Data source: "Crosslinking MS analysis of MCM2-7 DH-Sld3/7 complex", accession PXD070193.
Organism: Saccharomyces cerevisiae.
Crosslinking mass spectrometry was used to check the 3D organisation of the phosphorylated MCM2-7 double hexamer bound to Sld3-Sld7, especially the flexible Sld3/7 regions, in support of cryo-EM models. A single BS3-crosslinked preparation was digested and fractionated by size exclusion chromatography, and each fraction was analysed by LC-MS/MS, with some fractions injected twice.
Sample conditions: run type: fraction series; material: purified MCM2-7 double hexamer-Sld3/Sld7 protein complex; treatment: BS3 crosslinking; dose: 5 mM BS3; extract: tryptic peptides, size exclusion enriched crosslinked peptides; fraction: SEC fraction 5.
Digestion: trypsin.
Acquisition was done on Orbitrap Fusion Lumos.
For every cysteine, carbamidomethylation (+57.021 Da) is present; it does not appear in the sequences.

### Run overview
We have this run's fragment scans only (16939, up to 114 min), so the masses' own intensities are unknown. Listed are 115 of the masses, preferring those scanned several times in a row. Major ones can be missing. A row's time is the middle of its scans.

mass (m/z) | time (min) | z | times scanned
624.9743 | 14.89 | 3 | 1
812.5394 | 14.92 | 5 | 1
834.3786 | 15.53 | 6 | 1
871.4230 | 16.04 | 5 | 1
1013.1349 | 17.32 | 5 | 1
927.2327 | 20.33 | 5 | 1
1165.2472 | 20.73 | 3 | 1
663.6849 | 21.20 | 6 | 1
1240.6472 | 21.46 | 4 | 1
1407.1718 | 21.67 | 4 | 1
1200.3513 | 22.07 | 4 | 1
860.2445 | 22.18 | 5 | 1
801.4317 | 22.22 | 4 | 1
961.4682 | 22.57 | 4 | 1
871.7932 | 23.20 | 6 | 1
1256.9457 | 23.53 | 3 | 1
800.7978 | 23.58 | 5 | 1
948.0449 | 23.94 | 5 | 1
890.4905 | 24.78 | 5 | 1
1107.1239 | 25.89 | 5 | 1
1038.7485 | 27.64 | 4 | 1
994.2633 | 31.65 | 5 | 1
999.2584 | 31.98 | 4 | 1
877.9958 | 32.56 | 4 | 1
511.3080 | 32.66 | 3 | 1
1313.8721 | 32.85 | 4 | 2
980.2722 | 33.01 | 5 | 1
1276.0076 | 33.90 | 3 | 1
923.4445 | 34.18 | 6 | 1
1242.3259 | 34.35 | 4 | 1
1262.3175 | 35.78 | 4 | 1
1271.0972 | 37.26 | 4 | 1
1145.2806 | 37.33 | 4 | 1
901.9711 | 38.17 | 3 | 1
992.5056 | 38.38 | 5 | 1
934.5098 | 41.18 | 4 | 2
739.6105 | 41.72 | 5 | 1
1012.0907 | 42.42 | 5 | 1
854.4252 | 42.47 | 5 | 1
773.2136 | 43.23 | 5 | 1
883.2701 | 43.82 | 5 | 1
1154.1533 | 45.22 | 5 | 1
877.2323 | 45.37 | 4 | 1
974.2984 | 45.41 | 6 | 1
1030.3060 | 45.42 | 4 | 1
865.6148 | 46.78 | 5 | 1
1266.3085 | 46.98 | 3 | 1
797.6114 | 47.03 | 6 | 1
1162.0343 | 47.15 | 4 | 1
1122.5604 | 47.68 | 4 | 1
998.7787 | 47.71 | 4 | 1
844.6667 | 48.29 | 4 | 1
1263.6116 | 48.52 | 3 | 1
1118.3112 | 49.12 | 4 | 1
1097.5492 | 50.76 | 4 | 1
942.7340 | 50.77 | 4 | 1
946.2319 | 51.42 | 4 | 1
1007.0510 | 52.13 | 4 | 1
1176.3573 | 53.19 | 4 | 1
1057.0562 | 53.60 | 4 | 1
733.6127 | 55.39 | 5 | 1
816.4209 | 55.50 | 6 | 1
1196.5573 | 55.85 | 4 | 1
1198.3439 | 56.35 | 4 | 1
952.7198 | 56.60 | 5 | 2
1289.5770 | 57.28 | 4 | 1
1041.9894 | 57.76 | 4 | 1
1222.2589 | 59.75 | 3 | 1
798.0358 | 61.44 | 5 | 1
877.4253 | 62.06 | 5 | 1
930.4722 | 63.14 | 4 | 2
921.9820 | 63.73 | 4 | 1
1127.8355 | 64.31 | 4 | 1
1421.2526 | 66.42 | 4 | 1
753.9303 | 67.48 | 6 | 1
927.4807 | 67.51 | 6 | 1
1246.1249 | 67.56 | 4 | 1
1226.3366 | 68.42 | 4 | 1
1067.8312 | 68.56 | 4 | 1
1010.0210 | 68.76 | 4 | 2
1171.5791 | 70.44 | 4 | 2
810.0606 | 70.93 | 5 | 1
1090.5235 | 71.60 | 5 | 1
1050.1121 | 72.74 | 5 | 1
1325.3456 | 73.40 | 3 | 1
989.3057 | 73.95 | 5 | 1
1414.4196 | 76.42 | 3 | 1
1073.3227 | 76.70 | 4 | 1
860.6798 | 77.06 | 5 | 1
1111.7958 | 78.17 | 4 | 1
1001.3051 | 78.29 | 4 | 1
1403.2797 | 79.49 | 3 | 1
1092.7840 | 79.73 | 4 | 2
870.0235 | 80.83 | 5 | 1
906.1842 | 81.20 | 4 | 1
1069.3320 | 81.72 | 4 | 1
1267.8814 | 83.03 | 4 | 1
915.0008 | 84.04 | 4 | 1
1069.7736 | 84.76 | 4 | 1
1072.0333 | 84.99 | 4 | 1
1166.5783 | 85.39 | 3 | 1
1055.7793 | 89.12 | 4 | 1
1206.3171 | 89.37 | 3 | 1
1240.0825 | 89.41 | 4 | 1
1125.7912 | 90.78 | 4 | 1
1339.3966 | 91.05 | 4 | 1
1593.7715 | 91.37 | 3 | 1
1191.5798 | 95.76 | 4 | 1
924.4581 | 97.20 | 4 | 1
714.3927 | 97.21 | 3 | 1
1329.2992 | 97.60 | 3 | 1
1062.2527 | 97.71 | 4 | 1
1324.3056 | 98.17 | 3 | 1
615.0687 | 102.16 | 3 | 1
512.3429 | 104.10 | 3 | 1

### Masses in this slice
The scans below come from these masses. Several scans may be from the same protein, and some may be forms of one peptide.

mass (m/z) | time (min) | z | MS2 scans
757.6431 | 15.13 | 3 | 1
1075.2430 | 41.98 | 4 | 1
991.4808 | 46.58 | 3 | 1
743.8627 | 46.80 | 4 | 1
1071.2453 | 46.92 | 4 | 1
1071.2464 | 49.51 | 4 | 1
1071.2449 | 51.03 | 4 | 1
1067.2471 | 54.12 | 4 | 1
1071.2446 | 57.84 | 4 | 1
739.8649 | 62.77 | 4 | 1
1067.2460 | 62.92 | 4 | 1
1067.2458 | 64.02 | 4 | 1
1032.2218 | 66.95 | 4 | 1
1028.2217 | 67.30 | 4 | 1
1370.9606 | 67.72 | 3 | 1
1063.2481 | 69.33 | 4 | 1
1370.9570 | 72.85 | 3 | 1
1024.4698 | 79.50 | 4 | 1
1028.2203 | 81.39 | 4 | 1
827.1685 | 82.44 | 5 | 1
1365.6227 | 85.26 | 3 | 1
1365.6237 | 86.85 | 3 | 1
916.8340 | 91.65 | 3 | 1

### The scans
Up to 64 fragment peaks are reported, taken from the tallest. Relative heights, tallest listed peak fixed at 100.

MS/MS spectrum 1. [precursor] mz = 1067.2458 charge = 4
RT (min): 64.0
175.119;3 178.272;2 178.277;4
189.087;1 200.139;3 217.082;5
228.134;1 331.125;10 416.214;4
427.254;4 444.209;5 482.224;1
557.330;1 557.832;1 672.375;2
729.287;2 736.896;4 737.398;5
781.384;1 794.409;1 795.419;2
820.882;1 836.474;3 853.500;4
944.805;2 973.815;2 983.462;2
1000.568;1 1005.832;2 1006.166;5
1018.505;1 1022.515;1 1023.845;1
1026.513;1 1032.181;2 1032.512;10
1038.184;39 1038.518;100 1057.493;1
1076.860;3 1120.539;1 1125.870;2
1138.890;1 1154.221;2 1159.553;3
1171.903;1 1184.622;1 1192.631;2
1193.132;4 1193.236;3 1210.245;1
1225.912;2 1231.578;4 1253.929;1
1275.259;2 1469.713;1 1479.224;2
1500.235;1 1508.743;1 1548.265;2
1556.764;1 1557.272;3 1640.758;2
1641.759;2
Peak labels: 1038.518 is y27+++ isotope, 1038.184 is y27+++, 331.125 is b3, 1006.166 is y26+++ isotope, 444.209 is b4, 737.398 is y12++ isotope, 217.082 is b2, 736.896 is y12++, 853.500 is y7, 416.214 is a4, 427.254 is y7++, 1193.132 is y20++ isotope, 836.474 is y7-NH3, 175.119 is y1, 1557.272 is y27++ isotope, 672.375 is y11++, 1005.832 is y26+++, 1192.631 is y20++, 795.419 is y20+++, 1548.265 is y27-NH3++, 189.087 is a2, 794.409 is y13++, 1022.515 is y17++, 1000.568 is y8, 557.832 is y9++ isotope, 1556.764 is y27++, 557.330 is y9++
Leading candidate: SENLMDTTM(ox)DPPSSMNDALREVVEDETELFPPNLTRR
Estimated probability: 45%
Runners-up: SENLM(ox)DTTMDPPSSMNDALREVVEDETELFPPNLTRR [35%]; SENLMDTTMDPPSSM(ox)NDALREVVEDETELFPPNLTRR [10%]

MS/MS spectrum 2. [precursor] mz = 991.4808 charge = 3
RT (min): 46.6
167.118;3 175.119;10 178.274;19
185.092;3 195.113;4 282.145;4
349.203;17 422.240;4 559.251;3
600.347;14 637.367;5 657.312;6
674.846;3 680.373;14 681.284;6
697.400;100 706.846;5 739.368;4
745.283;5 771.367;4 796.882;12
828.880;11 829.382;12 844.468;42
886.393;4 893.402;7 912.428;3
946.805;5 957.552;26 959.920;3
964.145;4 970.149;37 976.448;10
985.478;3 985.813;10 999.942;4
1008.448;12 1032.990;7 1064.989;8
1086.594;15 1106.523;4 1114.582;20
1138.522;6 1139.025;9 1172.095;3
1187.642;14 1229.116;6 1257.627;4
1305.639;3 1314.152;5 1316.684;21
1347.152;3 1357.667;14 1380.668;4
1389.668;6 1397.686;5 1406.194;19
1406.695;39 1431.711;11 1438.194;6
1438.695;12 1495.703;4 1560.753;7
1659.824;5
Peak labels: 697.400 is y6, 844.468 is y7, 1406.695 is y25-CH4SO++ isotope, 970.149 is precursor-CH4SO+++, 957.552 is y8, 1316.684 is y11, 1114.582 is y19++, 1406.194 is y25-CH4SO++, 349.203 is y6++, 1086.594 is y9, 600.347 is y5, 1187.642 is y10, 680.373 is y6-NH3, 1357.667 is y24-CH4SO++, 1438.695 is y25++ isotope, 829.382 is b15++ isotope, 1008.448 is b18++, 828.880 is b15++, 1431.711 is y12, 175.119 is y1, 985.813 is precursor-NH3+++, 1139.025 is b20++ isotope, 1064.989 is b19++, 1560.753 is y13, 893.402 is b16++, 1229.116 is y21++, 657.312 is b12++, 1389.668 is y24++, 681.284 is b7-CH4SO, 1138.522 is b20++, 1438.194 is y25++, 745.283 is b7, 1659.824 is y14, 706.846 is b13++, 422.240 is internal-PPNL, 195.113 is b2, 999.942 is b18-NH3++, 282.145 is b3, 771.367 is b14++, 1380.668 is y24-H2O++, 985.478 is precursor-H2O+++, 167.118 is a2, 1172.095 is y20++, 185.092 is internal-PS
Leading candidate: PPSSM(ox)NDALREVVEDETELFPPNLTR
Estimated probability: 99%

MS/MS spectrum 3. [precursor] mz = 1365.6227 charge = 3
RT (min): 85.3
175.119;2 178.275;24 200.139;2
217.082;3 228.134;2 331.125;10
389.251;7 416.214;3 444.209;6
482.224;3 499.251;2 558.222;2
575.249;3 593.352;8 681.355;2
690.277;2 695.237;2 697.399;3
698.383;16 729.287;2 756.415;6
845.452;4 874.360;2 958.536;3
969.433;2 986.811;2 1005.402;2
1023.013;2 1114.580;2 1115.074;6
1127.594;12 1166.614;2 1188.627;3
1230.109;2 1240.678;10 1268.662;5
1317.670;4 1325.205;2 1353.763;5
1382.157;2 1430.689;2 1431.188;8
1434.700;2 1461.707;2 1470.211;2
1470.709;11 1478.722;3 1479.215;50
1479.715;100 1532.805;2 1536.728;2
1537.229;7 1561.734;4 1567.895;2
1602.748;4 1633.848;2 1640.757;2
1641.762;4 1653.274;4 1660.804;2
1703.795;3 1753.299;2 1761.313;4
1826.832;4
Peak labels: 1479.715 is y26++ isotope, 1479.215 is y26++, 698.383 is y6, 1470.709 is y26-NH3++, 331.125 is b3, 1537.229 is y27++ isotope, 389.251 is y3, 444.209 is b4, 1115.074 is y19++, 1317.670 is y11, 845.452 is y7, 1561.734 is y13, 217.082 is b2, 416.214 is a4, 958.536 is y8, 575.249 is b5, 1188.627 is y10, 1470.211 is y26-H2O++, 874.360 is b8-H2O, 1536.728 is y27++, 1660.804 is y14, 175.119 is y1, 1382.157 is y24++, 690.277 is b6, 681.355 is y6-NH3, 1430.689 is y25++, 1005.402 is b9-H2O, 1023.013 is y17++, 558.222 is b5-NH3
Leading candidate: SENLMDTTMDPPSSMNDALREVVEDETELFPPN(deam)LTR
Estimated probability: 95%

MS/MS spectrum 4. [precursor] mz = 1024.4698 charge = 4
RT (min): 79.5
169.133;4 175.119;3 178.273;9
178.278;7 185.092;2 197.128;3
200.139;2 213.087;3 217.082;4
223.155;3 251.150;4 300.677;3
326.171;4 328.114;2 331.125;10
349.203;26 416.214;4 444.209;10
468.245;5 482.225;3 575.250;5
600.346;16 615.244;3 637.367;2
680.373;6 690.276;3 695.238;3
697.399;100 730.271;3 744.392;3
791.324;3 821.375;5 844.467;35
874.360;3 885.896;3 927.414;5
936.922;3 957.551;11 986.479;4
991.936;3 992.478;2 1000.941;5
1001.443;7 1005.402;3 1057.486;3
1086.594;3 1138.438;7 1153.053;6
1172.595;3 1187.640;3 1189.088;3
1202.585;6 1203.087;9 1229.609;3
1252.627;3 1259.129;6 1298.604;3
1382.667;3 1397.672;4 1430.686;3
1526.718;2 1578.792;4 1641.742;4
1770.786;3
Peak labels: 697.399 is y6, 844.467 is y7, 349.203 is y6++, 600.346 is y5, 957.551 is y8, 331.125 is b3, 444.209 is b4, 1138.438 is b10, 680.373 is y6-NH3, 575.250 is b5, 217.082 is b2, 986.479 is y26+++, 416.214 is a4, 791.324 is b7, 1086.594 is y9, 175.119 is y1, 1229.609 is y21++, 213.087 is internal-DP, 874.360 is b8-H2O, 300.677 is y5++, 1430.686 is y25++, 615.244 is internal-PPSSMN(deam), 1005.402 is b9-H2O, 690.276 is b6, 1187.640 is y10, 185.092 is internal-PS
Leading candidate: SENLMDTTMDPPSSMN(deam)DALREVVEDETELFPPNLTR
Estimated probability: 45%
Runners-up: SENLMDTTMDPPSSMNDALR(cit)EVVEDETELFPPNLTR [5%]; another sequence or form [50%]

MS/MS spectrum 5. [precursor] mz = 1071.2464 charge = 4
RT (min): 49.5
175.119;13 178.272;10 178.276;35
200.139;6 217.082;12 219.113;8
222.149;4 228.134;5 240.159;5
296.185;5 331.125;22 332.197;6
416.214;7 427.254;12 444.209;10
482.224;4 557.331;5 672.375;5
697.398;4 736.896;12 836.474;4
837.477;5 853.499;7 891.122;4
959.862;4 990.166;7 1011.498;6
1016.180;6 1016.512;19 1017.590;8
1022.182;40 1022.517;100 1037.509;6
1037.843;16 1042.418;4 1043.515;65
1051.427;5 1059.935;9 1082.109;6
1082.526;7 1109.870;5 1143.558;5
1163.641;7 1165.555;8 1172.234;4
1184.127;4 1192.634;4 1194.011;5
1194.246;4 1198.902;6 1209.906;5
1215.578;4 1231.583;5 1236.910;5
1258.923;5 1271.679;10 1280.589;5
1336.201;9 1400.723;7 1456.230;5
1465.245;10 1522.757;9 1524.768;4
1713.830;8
Peak labels: 1022.517 is y17++, 1043.515 is y27+++, 331.125 is b3, 175.119 is y1, 427.254 is y7++, 217.082 is b2, 736.896 is y12++, 444.209 is b4, 853.499 is y7, 416.214 is a4, 200.139 is internal-NL-CO, 228.134 is internal-NL, 672.375 is y11++, 557.331 is y9++, 837.477 is y7-NH3 isotope, 1192.634 is y20++, 836.474 is y7-NH3, 1184.127 is y20-NH3++
Leading candidate: SENLMDTTM(ox)DPPSSM(ox)NDALREVVEDETELFPPNLTRR
Estimated probability: 35%
Runners-up: SENLM(ox)DTTM(ox)DPPSSMNDALREVVEDETELFPPNLTRR [30%]; SENLM(ox)DTTMDPPSSM(ox)NDALREVVEDETELFPPNLTRR [25%]

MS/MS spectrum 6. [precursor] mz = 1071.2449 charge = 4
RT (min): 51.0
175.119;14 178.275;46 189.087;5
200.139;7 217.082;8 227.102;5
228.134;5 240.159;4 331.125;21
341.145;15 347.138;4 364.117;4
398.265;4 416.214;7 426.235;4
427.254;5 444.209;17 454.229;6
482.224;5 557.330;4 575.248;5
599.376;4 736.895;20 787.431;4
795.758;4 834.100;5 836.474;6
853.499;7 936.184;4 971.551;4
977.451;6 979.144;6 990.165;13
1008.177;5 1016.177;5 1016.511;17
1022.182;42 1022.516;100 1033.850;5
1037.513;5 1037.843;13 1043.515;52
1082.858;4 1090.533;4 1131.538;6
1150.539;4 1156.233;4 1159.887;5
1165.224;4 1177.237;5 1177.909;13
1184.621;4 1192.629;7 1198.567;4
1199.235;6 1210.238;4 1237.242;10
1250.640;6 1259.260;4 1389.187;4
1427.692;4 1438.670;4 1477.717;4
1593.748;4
Relative to scan 3, the neutral mass is about 187.10 Da heavier. The peaks in common include that scan's b2, b3, b4, b5 and y1.
Peak labels: 1022.516 is y17++, 1043.515 is y27+++, 331.125 is b3, 736.895 is y12++, 444.209 is b4, 175.119 is y1, 217.082 is b2, 416.214 is a4, 200.139 is internal-NL-CO, 853.499 is y7, 1192.629 is y20++, 836.474 is y7-NH3, 228.134 is internal-NL, 575.248 is b5, 427.254 is y7++, 189.087 is a2, 364.117 is internal-TM(ox)D, 557.330 is y9++, 426.235 is internal-PNLT
Leading candidate: SENLMDTTM(ox)DPPSSM(ox)NDALREVVEDETELFPPNLTRR
Estimated probability: 75%
Runners-up: SENLM(ox)DTTM(ox)DPPSSMNDALREVVEDETELFPPNLTRR [5%]; SENLM(ox)DTTMDPPSSM(ox)NDALREVVEDETELFPPNLTRR [5%]

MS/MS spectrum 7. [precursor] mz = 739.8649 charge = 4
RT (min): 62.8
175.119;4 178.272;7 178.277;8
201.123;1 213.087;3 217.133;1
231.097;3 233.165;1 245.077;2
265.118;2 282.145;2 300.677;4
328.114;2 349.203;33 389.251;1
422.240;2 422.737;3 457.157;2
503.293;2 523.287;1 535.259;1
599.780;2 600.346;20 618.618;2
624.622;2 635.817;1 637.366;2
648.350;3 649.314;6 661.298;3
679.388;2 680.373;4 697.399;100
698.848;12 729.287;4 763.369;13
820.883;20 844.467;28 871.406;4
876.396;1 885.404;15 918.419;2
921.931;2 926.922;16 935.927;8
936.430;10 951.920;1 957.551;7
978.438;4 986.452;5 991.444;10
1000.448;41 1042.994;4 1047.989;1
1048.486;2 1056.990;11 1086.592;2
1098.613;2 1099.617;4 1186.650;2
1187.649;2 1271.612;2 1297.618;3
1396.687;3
Relative to scan 2, this peptide measures about 15.99 Da lighter. The peaks in common include scan 2's y1, y5, y6, y6++, y7, y8, y9 and y10. Moved by the same mass, divided by the ion's charge: scan 2's b7 to 729.287, b12++ to 649.314, b13++ to 698.848, b14++ to 763.369, b15++ to 820.883.
Peak labels: 697.399 is y6, 1000.448 is b18++, 349.203 is y6++, 844.467 is y7, 600.346 is y5, 820.883 is b15++, 926.922 is b17-H2O++, 885.404 is b16++, 763.369 is b14++, 698.848 is b13++, 1056.990 is b19++, 936.430 is b17++ isotope, 991.444 is b18-H2O++, 935.927 is b17++, 957.551 is y8, 649.314 is b12++, 729.287 is b7, 300.677 is y5++, 175.119 is y1, 680.373 is y6-NH3, 1297.618 is b12, 422.737 is y7++, 213.087 is internal-ET-H2O, 1396.687 is b13, 231.097 is internal-ET, 1086.592 is y9, 679.388 is y6-H2O, 599.780 is b11++, 1048.486 is b19-NH3++, 1187.649 is y10, 503.293 is y4, 282.145 is b3, 245.077 is internal-ED, 422.240 is internal-PPNL, 535.259 is b10++, 389.251 is y3, 523.287 is internal-PPNLT, 1047.989 is b19-H2O++, 876.396 is b16-H2O++
Leading candidate: PPSSMNDALREVVEDETELFPPNLTR
Estimated probability: 99%

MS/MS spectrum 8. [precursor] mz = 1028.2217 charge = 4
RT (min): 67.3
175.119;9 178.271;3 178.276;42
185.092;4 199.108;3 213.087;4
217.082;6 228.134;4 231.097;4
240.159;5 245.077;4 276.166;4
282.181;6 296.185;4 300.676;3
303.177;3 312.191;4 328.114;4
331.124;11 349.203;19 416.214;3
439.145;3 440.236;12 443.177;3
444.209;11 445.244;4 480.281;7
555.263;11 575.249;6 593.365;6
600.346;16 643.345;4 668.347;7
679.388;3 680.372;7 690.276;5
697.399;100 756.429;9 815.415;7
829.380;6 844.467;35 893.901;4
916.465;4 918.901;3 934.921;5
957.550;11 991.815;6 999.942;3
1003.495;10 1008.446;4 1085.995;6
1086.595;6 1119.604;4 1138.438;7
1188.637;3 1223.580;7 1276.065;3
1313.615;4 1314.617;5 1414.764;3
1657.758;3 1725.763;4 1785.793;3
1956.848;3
Compared with scan 2, the neutral mass is about 1137.44 Da heavier. Recurring here: that scan's y1, y5, y6, y6++, y7, y8 and y9.
Peak labels: 697.399 is y6, 844.467 is y7, 349.203 is y6++, 600.346 is y5, 331.124 is b3, 444.209 is b4, 957.550 is y8, 175.119 is y1, 1138.438 is b10, 680.372 is y6-NH3, 217.082 is b2, 1086.595 is y9, 575.249 is b5, 690.276 is b6, 213.087 is internal-DP, 185.092 is internal-PS, 228.134 is internal-NL, 276.166 is y2, 245.077 is internal-ED, 231.097 is internal-ET, 416.214 is a4, 300.676 is y5++, 679.388 is y6-H2O
Leading candidate: SENLMDTTMDPPSSM(ox)NDALREVVEDETELFPPNLTR
Estimated probability: 85%
Runners-up: SENLMDTTM(ox)DPPSSMNDALREVVEDETELFPPNLTR [5%]

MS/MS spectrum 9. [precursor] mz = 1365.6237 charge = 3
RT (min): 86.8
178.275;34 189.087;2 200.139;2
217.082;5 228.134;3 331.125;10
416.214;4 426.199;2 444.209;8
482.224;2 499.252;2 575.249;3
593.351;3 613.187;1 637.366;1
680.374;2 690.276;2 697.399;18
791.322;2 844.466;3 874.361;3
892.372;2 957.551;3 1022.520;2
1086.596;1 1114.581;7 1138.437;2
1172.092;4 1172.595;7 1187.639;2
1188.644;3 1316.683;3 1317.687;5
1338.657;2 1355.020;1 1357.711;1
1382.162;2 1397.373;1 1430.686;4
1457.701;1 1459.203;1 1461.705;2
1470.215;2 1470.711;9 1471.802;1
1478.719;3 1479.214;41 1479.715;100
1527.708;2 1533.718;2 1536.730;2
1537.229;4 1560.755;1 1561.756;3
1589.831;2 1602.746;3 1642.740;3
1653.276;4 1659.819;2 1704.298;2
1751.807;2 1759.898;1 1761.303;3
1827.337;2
The same precursor as scan 3, but 2 min later. A modification may sit on another residue here, which would move the fragments between the two sites. Recurring here: scan 3's b3, b4, b5, b6, y24++, y25++, y26++ and y27++.
Peak labels: 1479.715 is y26++ isotope, 1479.214 is y26++, 697.399 is y6, 331.125 is b3, 1470.711 is y26-NH3++, 444.209 is b4, 1114.581 is y19++, 1172.595 is y20++ isotope, 1317.687 is y11 isotope, 217.082 is b2, 1430.686 is y25++, 1537.229 is y27++ isotope, 1172.092 is y20++, 416.214 is a4, 1316.683 is y11, 575.249 is b5, 844.466 is y7, 874.361 is b8-H2O, 957.551 is y8, 1188.644 is y10 isotope, 228.134 is internal-NL, 680.374 is y6-NH3, 1382.162 is y24++, 1187.639 is y10, 1536.730 is y27++, 1022.520 is y17++, 690.276 is b6, 892.372 is b8, 1470.215 is y26-H2O++, 1659.819 is y14, 791.322 is b7, 1751.807 is y31-H2O++, 1138.437 is b10, 189.087 is a2, 200.139 is internal-NL-CO, 426.199 is b4-H2O, 1527.708 is y27-H2O++, 1560.755 is y13, 1086.596 is y9
Leading candidate: SENLMDTTMDPPSSMN(deam)DALREVVEDETELFPPNLTR
Estimated probability: 95%

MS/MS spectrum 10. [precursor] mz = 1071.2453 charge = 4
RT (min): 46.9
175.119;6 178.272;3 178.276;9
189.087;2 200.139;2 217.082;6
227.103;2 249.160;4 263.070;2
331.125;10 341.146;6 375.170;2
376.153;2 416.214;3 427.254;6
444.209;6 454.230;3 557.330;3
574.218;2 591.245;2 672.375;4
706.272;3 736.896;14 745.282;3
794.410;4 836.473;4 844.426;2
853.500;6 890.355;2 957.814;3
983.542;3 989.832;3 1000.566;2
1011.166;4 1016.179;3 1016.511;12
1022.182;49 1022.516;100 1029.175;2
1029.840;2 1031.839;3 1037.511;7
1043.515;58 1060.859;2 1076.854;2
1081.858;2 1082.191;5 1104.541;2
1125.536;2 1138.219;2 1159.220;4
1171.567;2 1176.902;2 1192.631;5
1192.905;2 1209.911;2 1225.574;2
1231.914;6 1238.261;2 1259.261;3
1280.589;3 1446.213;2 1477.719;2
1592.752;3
Relative to scan 8, this peptide measures about 172.09 Da heavier. The peaks in common include that scan's b2, b3, b4 and y1.
Peak labels: 1022.516 is y17++, 1043.515 is y27+++, 736.896 is y12++, 331.125 is b3, 175.119 is y1, 427.254 is y7++, 853.500 is y7, 217.082 is b2, 444.209 is b4, 1082.191 is y28+++ isotope, 1192.631 is y20++, 672.375 is y11++, 794.410 is y13++, 1159.220 is y30+++, 836.473 is y7-NH3, 1011.166 is y26+++, 557.330 is y9++, 416.214 is a4, 983.542 is y8-NH3, 706.272 is b6, 1192.905 is y31+++, 591.245 is b5, 1081.858 is y28+++, 189.087 is a2, 890.355 is b8-H2O, 1125.536 is y29+++, 376.153 is internal-LM(ox)D, 263.070 is internal-M(ox)D, 1000.566 is y8, 375.170 is internal-NLM(ox), 574.218 is b5-NH3
Leading candidate: SENLM(ox)DTTMDPPSSM(ox)NDALREVVEDETELFPPNLTRR
Estimated probability: 55%
Runners-up: SENLM(ox)DTTM(ox)DPPSSMNDALREVVEDETELFPPNLTRR [45%]

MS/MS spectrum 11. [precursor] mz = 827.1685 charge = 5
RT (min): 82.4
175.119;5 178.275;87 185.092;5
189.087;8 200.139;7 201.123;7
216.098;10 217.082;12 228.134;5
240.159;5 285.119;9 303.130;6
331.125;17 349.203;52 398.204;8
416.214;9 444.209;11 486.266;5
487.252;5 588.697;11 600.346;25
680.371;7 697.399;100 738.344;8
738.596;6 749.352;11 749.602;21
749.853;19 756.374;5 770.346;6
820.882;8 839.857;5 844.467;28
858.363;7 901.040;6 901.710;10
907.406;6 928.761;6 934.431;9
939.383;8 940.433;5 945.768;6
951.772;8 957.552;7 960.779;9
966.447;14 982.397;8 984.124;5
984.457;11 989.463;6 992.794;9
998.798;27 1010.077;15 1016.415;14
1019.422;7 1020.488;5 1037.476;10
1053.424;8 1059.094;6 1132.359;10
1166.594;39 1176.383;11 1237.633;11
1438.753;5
Peak labels: 697.399 is y6, 349.203 is y6++, 844.467 is y7, 600.346 is y5, 331.125 is b3, 217.082 is b2, 444.209 is b4, 1176.383 is b10, 416.214 is a4, 189.087 is a2, 680.371 is y6-NH3, 957.552 is y8, 303.130 is a3, 175.119 is y1, 487.252 is internal-ELFP, 486.266 is y4-NH3
Leading candidate: SENLMDTTMDPPSSMNDALREVVEDETELFPPNLTR with a calcium ion in place of two protons (+37.947 Da); the site is not settled
Estimated probability: 40%
Runners-up: another sequence or form [60%]

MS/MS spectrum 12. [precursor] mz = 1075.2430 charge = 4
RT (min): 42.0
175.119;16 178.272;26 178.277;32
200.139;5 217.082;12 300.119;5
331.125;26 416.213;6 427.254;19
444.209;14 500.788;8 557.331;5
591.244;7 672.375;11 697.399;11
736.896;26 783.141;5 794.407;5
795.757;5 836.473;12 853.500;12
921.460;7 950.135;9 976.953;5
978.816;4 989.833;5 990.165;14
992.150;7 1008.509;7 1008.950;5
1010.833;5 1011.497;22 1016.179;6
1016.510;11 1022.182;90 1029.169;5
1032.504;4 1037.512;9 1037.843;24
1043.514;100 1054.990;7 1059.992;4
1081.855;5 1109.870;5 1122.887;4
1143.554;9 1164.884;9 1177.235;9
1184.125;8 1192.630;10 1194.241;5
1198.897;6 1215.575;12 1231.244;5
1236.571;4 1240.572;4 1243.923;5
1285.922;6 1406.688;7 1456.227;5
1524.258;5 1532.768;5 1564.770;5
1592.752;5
Peak labels: 331.125 is b3, 736.896 is y12++, 427.254 is y7++, 175.119 is y1, 444.209 is b4, 836.473 is y7-NH3, 217.082 is b2, 853.500 is y7, 672.375 is y11++, 1192.630 is y20++, 500.788 is y8++, 1184.125 is y20-NH3++, 591.244 is b5, 416.213 is a4, 557.331 is y9++, 794.407 is y13++, 1236.571 is y32+++
Leading candidate: SENLM(ox)DTTMDPPSSM(diox)NDALREVVEDETELFPPNLTRR
Estimated probability: 20%
Runners-up: SENLM(ox)DTTM(diox)DPPSSMNDALREVVEDETELFPPNLTRR [10%]; another sequence or form [70%]

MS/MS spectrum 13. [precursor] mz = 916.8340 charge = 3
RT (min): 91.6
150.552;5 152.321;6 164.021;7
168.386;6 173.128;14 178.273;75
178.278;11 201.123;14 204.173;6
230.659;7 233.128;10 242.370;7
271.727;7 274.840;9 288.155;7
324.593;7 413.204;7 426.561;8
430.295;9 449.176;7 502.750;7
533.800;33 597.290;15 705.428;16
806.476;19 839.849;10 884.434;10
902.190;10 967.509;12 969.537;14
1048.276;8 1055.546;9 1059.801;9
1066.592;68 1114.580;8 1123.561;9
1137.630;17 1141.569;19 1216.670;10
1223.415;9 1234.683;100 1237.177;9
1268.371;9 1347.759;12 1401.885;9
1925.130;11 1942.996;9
Peak labels: 1234.683 is y11, 1066.592 is y9, 533.800 is y9++, 1141.569 is b12, 806.476 is y7, 1137.630 is y10, 705.428 is y6, 597.290 is internal-PGDIVD, 173.128 is a2, 969.537 is y8, 201.123 is b2, 1347.759 is y12, 1216.670 is y11-H2O, 884.434 is b9, 1123.561 is b12-H2O, 288.155 is b3
Leading candidate: SLSPGDIVDVTGIFLPAPYTGFK(ac)ALK
Estimated probability: 35%
Runners-up: another sequence or form [65%]

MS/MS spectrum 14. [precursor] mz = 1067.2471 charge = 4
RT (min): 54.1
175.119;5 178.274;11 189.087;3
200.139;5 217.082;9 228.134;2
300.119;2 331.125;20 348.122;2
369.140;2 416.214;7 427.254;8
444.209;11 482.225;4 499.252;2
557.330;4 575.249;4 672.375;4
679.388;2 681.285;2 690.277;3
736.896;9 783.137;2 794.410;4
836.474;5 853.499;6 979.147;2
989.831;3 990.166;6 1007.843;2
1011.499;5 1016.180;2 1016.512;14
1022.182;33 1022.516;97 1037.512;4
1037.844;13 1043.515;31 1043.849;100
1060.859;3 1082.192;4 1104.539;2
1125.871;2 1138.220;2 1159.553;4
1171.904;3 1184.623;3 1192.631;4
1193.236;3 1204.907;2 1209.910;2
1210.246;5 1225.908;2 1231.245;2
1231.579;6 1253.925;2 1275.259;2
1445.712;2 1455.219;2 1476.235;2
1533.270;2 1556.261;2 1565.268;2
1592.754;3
Peak labels: 1022.516 is y17++, 331.125 is b3, 444.209 is b4, 217.082 is b2, 736.896 is y12++, 427.254 is y7++, 416.214 is a4, 853.499 is y7, 1231.579 is y32+++ isotope, 175.119 is y1, 836.474 is y7-NH3, 1192.631 is y20++, 672.375 is y11++, 557.330 is y9++, 794.410 is y13++, 575.249 is b5, 189.087 is a2, 690.277 is b6, 348.122 is internal-MDT, 1231.245 is y32+++, 679.388 is internal-PPNLTR
Leading candidate: SENLMDTTM(ox)DPPSSMNDALREVVEDETELFPPNLTRR
Estimated probability: 50%
Runners-up: SENLMDTTMDPPSSM(ox)NDALREVVEDETELFPPNLTRR [40%]

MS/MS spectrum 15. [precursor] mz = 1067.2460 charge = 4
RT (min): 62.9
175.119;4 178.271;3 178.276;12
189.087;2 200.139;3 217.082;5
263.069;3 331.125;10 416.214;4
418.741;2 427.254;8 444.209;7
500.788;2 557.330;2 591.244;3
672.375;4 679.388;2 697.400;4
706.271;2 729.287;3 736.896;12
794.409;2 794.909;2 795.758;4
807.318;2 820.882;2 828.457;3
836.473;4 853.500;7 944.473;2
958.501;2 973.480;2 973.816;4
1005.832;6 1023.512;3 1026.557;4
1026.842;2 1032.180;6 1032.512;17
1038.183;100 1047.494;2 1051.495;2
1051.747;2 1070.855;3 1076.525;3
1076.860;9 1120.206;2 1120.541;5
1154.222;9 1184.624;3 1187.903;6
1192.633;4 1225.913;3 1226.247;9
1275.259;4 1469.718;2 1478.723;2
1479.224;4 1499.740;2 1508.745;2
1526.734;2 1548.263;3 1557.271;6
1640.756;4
Relative to scan 8, the neutral mass is about 156.10 Da heavier. The peaks in common include that scan's b2, b3, b4 and y1. Shifted by that mass, divided by the ion's charge: scan 8's y6 to 853.500 (y7 here), y6++ to 427.254 (y7++ here).
Peak labels: 1038.183 is y27+++, 736.896 is y12++, 331.125 is b3, 1076.860 is y28+++ isotope, 1226.247 is y32+++ isotope, 427.254 is y7++, 444.209 is b4, 853.500 is y7, 1005.832 is y26+++, 217.082 is b2, 1120.541 is y29+++ isotope, 175.119 is y1, 973.816 is y25+++ isotope, 836.473 is y7-NH3, 672.375 is y11++, 1192.633 is y20++, 416.214 is a4, 591.244 is b5, 1076.525 is y28+++, 1548.263 is y27-NH3++, 1225.913 is y32+++, 263.069 is internal-M(ox)D, 794.909 is y13++ isotope, 557.330 is y9++, 189.087 is a2, 500.788 is y8++, 679.388 is internal-PPNLTR, 1120.206 is y29+++, 418.741 is y7-NH3++, 794.409 is y13++, 944.473 is y24+++, 807.318 is b7, 706.271 is b6, 973.480 is y25+++, 1499.740 is y26-NH3++
Leading candidate: SENLM(ox)DTTMDPPSSMNDALREVVEDETELFPPNLTRR
Estimated probability: 98%

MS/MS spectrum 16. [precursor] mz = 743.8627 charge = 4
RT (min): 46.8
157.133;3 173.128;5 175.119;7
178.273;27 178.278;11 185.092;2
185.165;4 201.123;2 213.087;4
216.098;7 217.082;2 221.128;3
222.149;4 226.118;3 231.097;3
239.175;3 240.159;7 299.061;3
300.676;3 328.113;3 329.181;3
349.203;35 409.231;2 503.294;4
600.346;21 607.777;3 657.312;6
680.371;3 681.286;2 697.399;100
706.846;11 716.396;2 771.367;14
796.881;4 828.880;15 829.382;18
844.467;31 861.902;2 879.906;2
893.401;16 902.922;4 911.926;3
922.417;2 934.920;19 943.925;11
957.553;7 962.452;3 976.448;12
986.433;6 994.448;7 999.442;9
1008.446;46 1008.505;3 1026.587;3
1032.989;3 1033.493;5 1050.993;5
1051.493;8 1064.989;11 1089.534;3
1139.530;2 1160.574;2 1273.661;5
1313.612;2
Same neutral mass as scan 2, in a different charge state and at about the same time. The peaks in common include that scan's b18++, b19++, y1, y5, y6, y6++, y7 and y8.
Peak labels: 697.399 is y6, 1008.446 is b18++, 349.203 is y6++, 844.467 is y7, 600.346 is y5, 934.920 is b17-H2O++, 829.382 is b15++ isotope, 893.401 is b16++, 828.880 is b15++, 771.367 is b14++, 1064.989 is b19++, 706.846 is b13++, 943.925 is b17++, 999.442 is b18-H2O++, 175.119 is y1, 957.553 is y8, 657.312 is b12++, 213.087 is internal-ET-H2O, 503.294 is y4, 300.676 is y5++, 231.097 is internal-ET, 607.777 is b11++, 680.371 is y6-NH3, 329.181 is internal-NLT, 185.092 is internal-PS, 1313.612 is b12, 681.286 is b7-CH4SO
Leading candidate: PPSSM(ox)NDALREVVEDETELFPPNLTR
Estimated probability: 90%

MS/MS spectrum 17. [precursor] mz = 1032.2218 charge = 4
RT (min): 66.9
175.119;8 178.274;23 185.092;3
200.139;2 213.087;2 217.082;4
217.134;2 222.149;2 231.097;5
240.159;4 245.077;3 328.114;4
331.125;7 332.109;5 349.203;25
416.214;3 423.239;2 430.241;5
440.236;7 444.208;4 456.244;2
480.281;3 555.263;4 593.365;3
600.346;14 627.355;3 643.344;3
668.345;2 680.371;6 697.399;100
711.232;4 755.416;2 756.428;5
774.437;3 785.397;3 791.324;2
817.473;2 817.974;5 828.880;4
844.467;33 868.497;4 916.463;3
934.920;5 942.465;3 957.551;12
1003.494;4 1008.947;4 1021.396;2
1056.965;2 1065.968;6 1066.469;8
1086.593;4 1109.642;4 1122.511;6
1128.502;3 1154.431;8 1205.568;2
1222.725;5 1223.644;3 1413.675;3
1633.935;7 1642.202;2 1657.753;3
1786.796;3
Relative to scan 8, the neutral mass is about 16.00 Da heavier. The peaks in common include scan 8's b4, y1, y5, y6, y6++, y7, y8 and y9. Moved by the same mass: scan 8's b10 to 1154.431.
Peak labels: 697.399 is y6, 844.467 is y7, 349.203 is y6++, 600.346 is y5, 957.551 is y8, 1154.431 is b10, 175.119 is y1, 331.125 is b3, 680.371 is y6-NH3, 231.097 is internal-ET, 1086.593 is y9, 217.082 is b2, 444.208 is b4, 245.077 is internal-ED, 416.214 is a4, 185.092 is internal-PS, 791.324 is b7, 1021.396 is b9-H2O, 213.087 is internal-DP
Leading candidate: SENLMDTTM(ox)DPPSSM(ox)NDALREVVEDETELFPPNLTR
Estimated probability: 75%
Runners-up: SENLM(ox)DTTMDPPSSM(ox)NDALREVVEDETELFPPNLTR [15%]

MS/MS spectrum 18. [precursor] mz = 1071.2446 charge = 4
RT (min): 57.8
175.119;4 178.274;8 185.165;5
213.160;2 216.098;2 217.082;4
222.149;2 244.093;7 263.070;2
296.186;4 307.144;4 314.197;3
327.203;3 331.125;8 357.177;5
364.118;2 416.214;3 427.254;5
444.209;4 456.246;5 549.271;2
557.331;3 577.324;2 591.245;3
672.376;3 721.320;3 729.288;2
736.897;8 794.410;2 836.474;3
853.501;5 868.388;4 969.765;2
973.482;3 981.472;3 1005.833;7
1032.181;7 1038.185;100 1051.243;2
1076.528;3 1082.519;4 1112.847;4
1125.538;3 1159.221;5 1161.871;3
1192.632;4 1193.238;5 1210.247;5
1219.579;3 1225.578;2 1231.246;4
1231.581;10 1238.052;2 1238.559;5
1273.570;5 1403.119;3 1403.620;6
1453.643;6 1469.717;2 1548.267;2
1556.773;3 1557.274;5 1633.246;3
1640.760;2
Compared with scan 15, the neutral mass is about 15.99 Da heavier. Shared peaks include scan 15's y11++, y12++, y13++, y20++, y25+++, y26+++, y27+++ and y28+++. Moved by the same mass, divided by the ion's charge: that scan's y29+++ to 1125.538, y32+++ to 1231.246.
Peak labels: 1038.185 is y27+++, 1231.581 is y32+++ isotope, 331.125 is b3, 736.897 is y12++, 244.093 is internal-EN, 1005.833 is y26+++, 427.254 is y7++, 1159.221 is y30+++, 1557.274 is y27++ isotope, 853.501 is y7, 357.177 is internal-ENL, 217.082 is b2, 444.209 is b4, 175.119 is y1, 1192.632 is y20++, 1231.246 is y32+++, 836.474 is y7-NH3, 557.331 is y9++, 591.245 is b5, 1076.528 is y28+++, 416.214 is a4, 1125.538 is y29+++, 672.376 is y11++, 973.482 is y25+++, 314.197 is y2-NH3, 1556.773 is y27++, 364.118 is internal-M(ox)DT, 794.410 is y13++, 1548.267 is y27-NH3++, 263.070 is internal-M(ox)D, 216.098 is internal-EN-CO
Leading candidate: SENLM(ox)DTTM(ox)DPPSSMNDALREVVEDETELFPPNLTRR
Estimated probability: 80%
Runners-up: SENLM(ox)DTTMDPPSSM(ox)NDALREVVEDETELFPPNLTRR [10%]

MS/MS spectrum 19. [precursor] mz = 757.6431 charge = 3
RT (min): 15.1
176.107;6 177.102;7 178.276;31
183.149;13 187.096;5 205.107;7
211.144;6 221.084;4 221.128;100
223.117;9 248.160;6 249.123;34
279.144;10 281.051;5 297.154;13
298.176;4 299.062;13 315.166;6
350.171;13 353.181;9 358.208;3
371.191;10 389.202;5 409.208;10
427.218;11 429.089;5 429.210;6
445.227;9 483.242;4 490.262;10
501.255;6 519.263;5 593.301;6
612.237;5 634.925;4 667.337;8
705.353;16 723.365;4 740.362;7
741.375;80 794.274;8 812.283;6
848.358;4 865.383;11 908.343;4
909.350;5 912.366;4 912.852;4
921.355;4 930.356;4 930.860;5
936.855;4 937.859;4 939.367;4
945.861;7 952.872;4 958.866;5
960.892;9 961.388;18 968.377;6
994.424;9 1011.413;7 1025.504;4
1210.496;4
Peak labels: 221.128 is a2, 249.123 is b2, 705.353 is y6, 350.171 is b3, 865.383 is y7, 490.262 is y4, 994.424 is y8, 353.181 is y6++, 248.160 is y2, 429.210 is b4-H2O, 848.358 is y7-NH3, 1210.496 is y10, 952.872 is y16-NH3++, 298.176 is internal-PLS, 912.852 is y15++, 358.208 is y3-H2O
Leading candidate: TFTPLSECTSEECSQNQTK + an aluminium ion in place of three protons (+23.958 Da) (site open)
Estimated probability: 90%

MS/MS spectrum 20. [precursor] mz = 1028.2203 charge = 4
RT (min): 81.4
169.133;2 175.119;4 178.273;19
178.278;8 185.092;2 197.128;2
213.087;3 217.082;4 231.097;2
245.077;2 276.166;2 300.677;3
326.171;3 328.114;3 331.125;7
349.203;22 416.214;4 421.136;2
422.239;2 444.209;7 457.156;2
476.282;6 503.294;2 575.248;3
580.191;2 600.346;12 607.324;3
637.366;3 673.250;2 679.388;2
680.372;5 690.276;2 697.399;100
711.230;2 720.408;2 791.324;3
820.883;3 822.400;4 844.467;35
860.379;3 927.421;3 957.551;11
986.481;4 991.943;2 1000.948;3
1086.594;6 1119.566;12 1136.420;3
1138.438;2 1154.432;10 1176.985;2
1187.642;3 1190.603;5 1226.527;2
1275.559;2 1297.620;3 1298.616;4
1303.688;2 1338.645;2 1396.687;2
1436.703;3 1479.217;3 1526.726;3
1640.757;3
The same precursor as scan 8, but 14 min later. A modification may sit on another residue here, which would move the fragments between the two sites. Recurring here: scan 8's y2, y5, y5++, y6, y6++, y7, y8 and y9.
Peak labels: 697.399 is y6, 844.467 is y7, 349.203 is y6++, 600.346 is y5, 957.551 is y8, 1154.432 is b10, 444.209 is b4, 331.125 is b3, 1086.594 is y9, 680.372 is y6-NH3, 217.082 is b2, 175.119 is y1, 416.214 is a4, 1187.642 is y10, 1136.420 is b10-H2O, 791.324 is b7, 575.248 is b5, 300.677 is y5++, 213.087 is internal-DP, 185.092 is internal-PS, 231.097 is internal-ET, 1275.559 is b23++, 503.294 is y4, 245.077 is internal-ED, 422.239 is internal-PPNL, 679.388 is y6-H2O, 690.276 is b6, 673.250 is b6-NH3, 276.166 is y2
Leading candidate: SENLMDTTM(ox)DPPSSMNDALREVVEDETELFPPNLTR
Estimated probability: 80%
Runners-up: SENLMDTTMDPPSSM(ox)NDALREVVEDETELFPPNLTR [10%]

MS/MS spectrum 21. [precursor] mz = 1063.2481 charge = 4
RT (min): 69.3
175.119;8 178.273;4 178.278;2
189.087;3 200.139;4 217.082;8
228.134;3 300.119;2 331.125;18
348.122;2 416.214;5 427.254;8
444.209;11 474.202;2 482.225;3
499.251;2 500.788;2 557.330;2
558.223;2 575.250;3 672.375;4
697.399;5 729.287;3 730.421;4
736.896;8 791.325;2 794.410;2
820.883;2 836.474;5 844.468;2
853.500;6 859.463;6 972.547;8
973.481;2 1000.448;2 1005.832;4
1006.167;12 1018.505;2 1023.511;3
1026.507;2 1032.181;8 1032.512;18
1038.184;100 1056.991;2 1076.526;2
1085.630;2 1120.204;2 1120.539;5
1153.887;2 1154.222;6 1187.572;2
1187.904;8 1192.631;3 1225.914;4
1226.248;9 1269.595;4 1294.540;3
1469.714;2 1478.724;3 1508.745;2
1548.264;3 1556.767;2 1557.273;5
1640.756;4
Against scan 15, the neutral mass is about 15.99 Da lighter. Recurring here: scan 15's y13++, y20++, y25+++, y26+++, y27+++, y28+++, y29+++ and y32+++. Shifted by that mass: scan 15's b5 to 575.250, b7 to 791.325.
Peak labels: 1038.184 is y27+++, 331.125 is b3, 1006.167 is y26+++ isotope, 444.209 is b4, 1226.248 is y32+++ isotope, 736.896 is y12++, 1187.904 is y31+++ isotope, 217.082 is b2, 175.119 is y1, 427.254 is y7++, 853.500 is y7, 1154.222 is y30+++ isotope, 416.214 is a4, 836.474 is y7-NH3, 1557.273 is y27++ isotope, 1120.539 is y29+++ isotope, 1005.832 is y26+++, 200.139 is internal-NL-CO, 1269.595 is y33+++, 1225.914 is y32+++, 672.375 is y11++, 1192.631 is y20++, 1548.264 is y27-NH3++, 189.087 is a2, 228.134 is internal-NL, 575.250 is b5, 1187.572 is y31+++, 1076.526 is y28+++, 1153.887 is y30+++, 348.122 is internal-MDT, 557.330 is y9++, 973.481 is y25+++, 500.788 is y8++, 791.325 is b7, 1556.767 is y27++, 794.410 is y13++, 1120.204 is y29+++, 558.223 is b5-NH3, 474.202 is internal-NLMD
Leading candidate: SENLMDTTMDPPSSMNDALREVVEDETELFPPNLTRR
Estimated probability: 99%

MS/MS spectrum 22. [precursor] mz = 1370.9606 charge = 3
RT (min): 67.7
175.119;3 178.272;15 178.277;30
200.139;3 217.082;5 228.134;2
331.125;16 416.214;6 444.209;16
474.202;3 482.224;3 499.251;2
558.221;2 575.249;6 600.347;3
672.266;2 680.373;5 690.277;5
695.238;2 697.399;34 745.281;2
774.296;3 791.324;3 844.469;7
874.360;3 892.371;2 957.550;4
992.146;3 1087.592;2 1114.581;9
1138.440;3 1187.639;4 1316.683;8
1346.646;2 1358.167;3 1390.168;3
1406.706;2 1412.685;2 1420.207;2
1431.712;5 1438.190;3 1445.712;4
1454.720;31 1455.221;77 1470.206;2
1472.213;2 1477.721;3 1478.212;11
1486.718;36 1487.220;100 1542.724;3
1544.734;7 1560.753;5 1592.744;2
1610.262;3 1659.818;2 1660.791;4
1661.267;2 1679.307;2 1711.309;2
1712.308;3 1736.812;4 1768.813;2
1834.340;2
Compared with scan 8, the neutral mass is about 1.00 Da heavier. The peaks in common include that scan's b5, b6, b10, y1, y5, y6, y7 and y8.
Peak labels: 1487.220 is y26++, 1455.221 is y26-CH4SO++, 697.399 is y6, 331.125 is b3, 444.209 is b4, 1478.212 is y26-H2O++, 1114.581 is y19++, 1316.683 is y11, 1544.734 is y27++, 844.469 is y7, 416.214 is a4, 575.249 is b5, 1560.753 is y13, 690.277 is b6, 680.373 is y6-NH3, 217.082 is b2, 1431.712 is y12, 1187.639 is y10, 957.550 is y8, 1736.812 is y31-CH4SO++, 1138.440 is b10, 874.360 is b8-H2O, 791.324 is b7, 1390.168 is y24++, 175.119 is y1, 474.202 is internal-NLMD, 600.347 is y5, 1358.167 is y24-CH4SO++, 200.139 is internal-NL-CO, 774.296 is b7-NH3, 1768.813 is y31++, 1346.646 is y23++, 672.266 is b6-H2O, 892.371 is b8, 558.221 is b5-NH3, 1659.818 is y14, 228.134 is internal-NL, 1834.340 is y32++
Leading candidate: SENLMDTTMDPPSSM(ox)N(deam)DALREVVEDETELFPPNLTR
Estimated probability: 85%
Runners-up: another sequence or form [15%]

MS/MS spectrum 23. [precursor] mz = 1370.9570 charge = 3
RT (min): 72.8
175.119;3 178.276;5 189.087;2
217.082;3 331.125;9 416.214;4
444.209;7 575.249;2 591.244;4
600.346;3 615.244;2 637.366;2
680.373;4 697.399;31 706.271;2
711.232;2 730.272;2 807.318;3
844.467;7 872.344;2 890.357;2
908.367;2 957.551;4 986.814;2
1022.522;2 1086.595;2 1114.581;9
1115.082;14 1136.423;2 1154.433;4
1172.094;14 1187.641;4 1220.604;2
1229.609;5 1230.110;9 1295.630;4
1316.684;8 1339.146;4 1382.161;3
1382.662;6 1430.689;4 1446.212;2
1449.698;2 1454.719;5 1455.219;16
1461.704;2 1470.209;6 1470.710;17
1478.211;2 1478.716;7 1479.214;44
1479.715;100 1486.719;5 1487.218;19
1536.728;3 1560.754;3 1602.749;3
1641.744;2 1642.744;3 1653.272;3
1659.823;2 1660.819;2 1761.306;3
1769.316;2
The same precursor as scan 22, but 5 min later. A modification may sit on another residue here, which would move the fragments between the two sites. Recurring here: that scan's y6, y7, y8, y10, y11, y13, y14 and y19++.
Peak labels: 1479.715 is y26++ isotope, 1479.214 is y26++, 697.399 is y6, 1470.710 is y26-NH3++, 1115.082 is y19++ isotope, 1172.094 is y20++, 1114.581 is y19++, 1230.110 is y21++ isotope, 331.125 is b3, 1316.684 is y11, 844.467 is y7, 444.209 is b4, 1382.662 is y24++ isotope, 1470.209 is y26-H2O++, 1229.609 is y21++, 416.214 is a4, 1430.689 is y25++, 957.551 is y8, 591.244 is b5, 680.373 is y6-NH3, 1187.641 is y10, 1154.433 is b10, 217.082 is b2, 1382.161 is y24++, 600.346 is y5, 1536.728 is y27++, 175.119 is y1, 1560.754 is y13, 807.318 is b7, 1086.595 is y9, 1660.819 is y14 isotope, 1136.423 is b10-H2O, 706.271 is b6, 890.357 is b8-H2O, 1659.823 is y14, 908.367 is b8, 189.087 is a2, 1022.522 is y17++, 615.244 is internal-PPSSMN(deam), 1220.604 is y21-H2O++
Leading candidate: SENLM(ox)DTTMDPPSSMN(deam)DALREVVEDETELFPPNLTR
Estimated probability: 99%

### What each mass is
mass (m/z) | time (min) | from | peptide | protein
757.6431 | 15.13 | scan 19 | TFTPLSECTSEECSQNQTK, carrying an aluminium ion in place of three protons (+23.958 Da) at an undetermined site | MCM7
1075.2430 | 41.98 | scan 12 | SENLM(ox)DTTMDPPSSM(diox)NDALREVVEDETELFPPNLTRR (only a guess) | MCM7, if the peptide is right
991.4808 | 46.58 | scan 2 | PPSSM(ox)NDALREVVEDETELFPPNLTR | MCM7
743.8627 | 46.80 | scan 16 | PPSSM(ox)NDALREVVEDETELFPPNLTR | MCM7
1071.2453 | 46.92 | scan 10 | SENLM(ox)DTTMDPPSSM(ox)NDALREVVEDETELFPPNLTRR (site uncertain) | MCM7
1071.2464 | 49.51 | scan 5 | SENLMDTTM(ox)DPPSSM(ox)NDALREVVEDETELFPPNLTRR (site uncertain) | MCM7
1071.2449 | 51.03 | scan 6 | SENLMDTTM(ox)DPPSSM(ox)NDALREVVEDETELFPPNLTRR (site uncertain) | MCM7
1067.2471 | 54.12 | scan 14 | SENLMDTTM(ox)DPPSSMNDALREVVEDETELFPPNLTRR (site uncertain) | MCM7
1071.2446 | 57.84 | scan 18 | SENLM(ox)DTTM(ox)DPPSSMNDALREVVEDETELFPPNLTRR (site uncertain) | MCM7
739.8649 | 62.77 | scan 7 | PPSSMNDALREVVEDETELFPPNLTR | MCM7
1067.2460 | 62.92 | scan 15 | SENLM(ox)DTTMDPPSSMNDALREVVEDETELFPPNLTRR | MCM7
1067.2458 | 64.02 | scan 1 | SENLMDTTM(ox)DPPSSMNDALREVVEDETELFPPNLTRR (site uncertain) | MCM7
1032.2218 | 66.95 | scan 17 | SENLMDTTM(ox)DPPSSM(ox)NDALREVVEDETELFPPNLTR (site uncertain) | MCM7
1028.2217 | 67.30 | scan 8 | SENLMDTTMDPPSSM(ox)NDALREVVEDETELFPPNLTR (site uncertain) | MCM7
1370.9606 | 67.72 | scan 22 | SENLMDTTMDPPSSM(ox)N(deam)DALREVVEDETELFPPNLTR | MCM7
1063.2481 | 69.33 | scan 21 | SENLMDTTMDPPSSMNDALREVVEDETELFPPNLTRR | MCM7
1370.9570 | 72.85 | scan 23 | SENLM(ox)DTTMDPPSSMN(deam)DALREVVEDETELFPPNLTR | MCM7
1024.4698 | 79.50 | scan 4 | SENLMDTTMDPPSSMN(deam)DALREVVEDETELFPPNLTR (only a guess) | MCM7, if the peptide is right
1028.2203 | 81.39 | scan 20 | SENLMDTTM(ox)DPPSSMNDALREVVEDETELFPPNLTR (site uncertain) | MCM7
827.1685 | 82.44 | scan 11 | SENLMDTTMDPPSSMNDALREVVEDETELFPPNLTR, carrying a calcium ion in place of two protons (+37.947 Da) at an undetermined site (only a guess) | MCM7, if the peptide is right
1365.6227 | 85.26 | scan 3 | SENLMDTTMDPPSSMNDALREVVEDETELFPPN(deam)LTR | MCM7
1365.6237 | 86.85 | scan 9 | SENLMDTTMDPPSSMN(deam)DALREVVEDETELFPPNLTR | MCM7
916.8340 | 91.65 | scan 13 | SLSPGDIVDVTGIFLPAPYTGFK(ac)ALK (only a guess) | MCM7, if the peptide is right

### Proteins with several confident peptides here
- Scans 1, 2, 3, 5, 6, 7, 8, 9, 10, 14, 15, 16, 17, 18, 19, 20, 21, 22 and 23: 4 peptides of DNA replication licensing factor MCM7 (MCM7, P38132). These scans cover residues 163-199 and 277-295 of its 845 residues. Scans 4, 11, 12 and 13 may belong here too.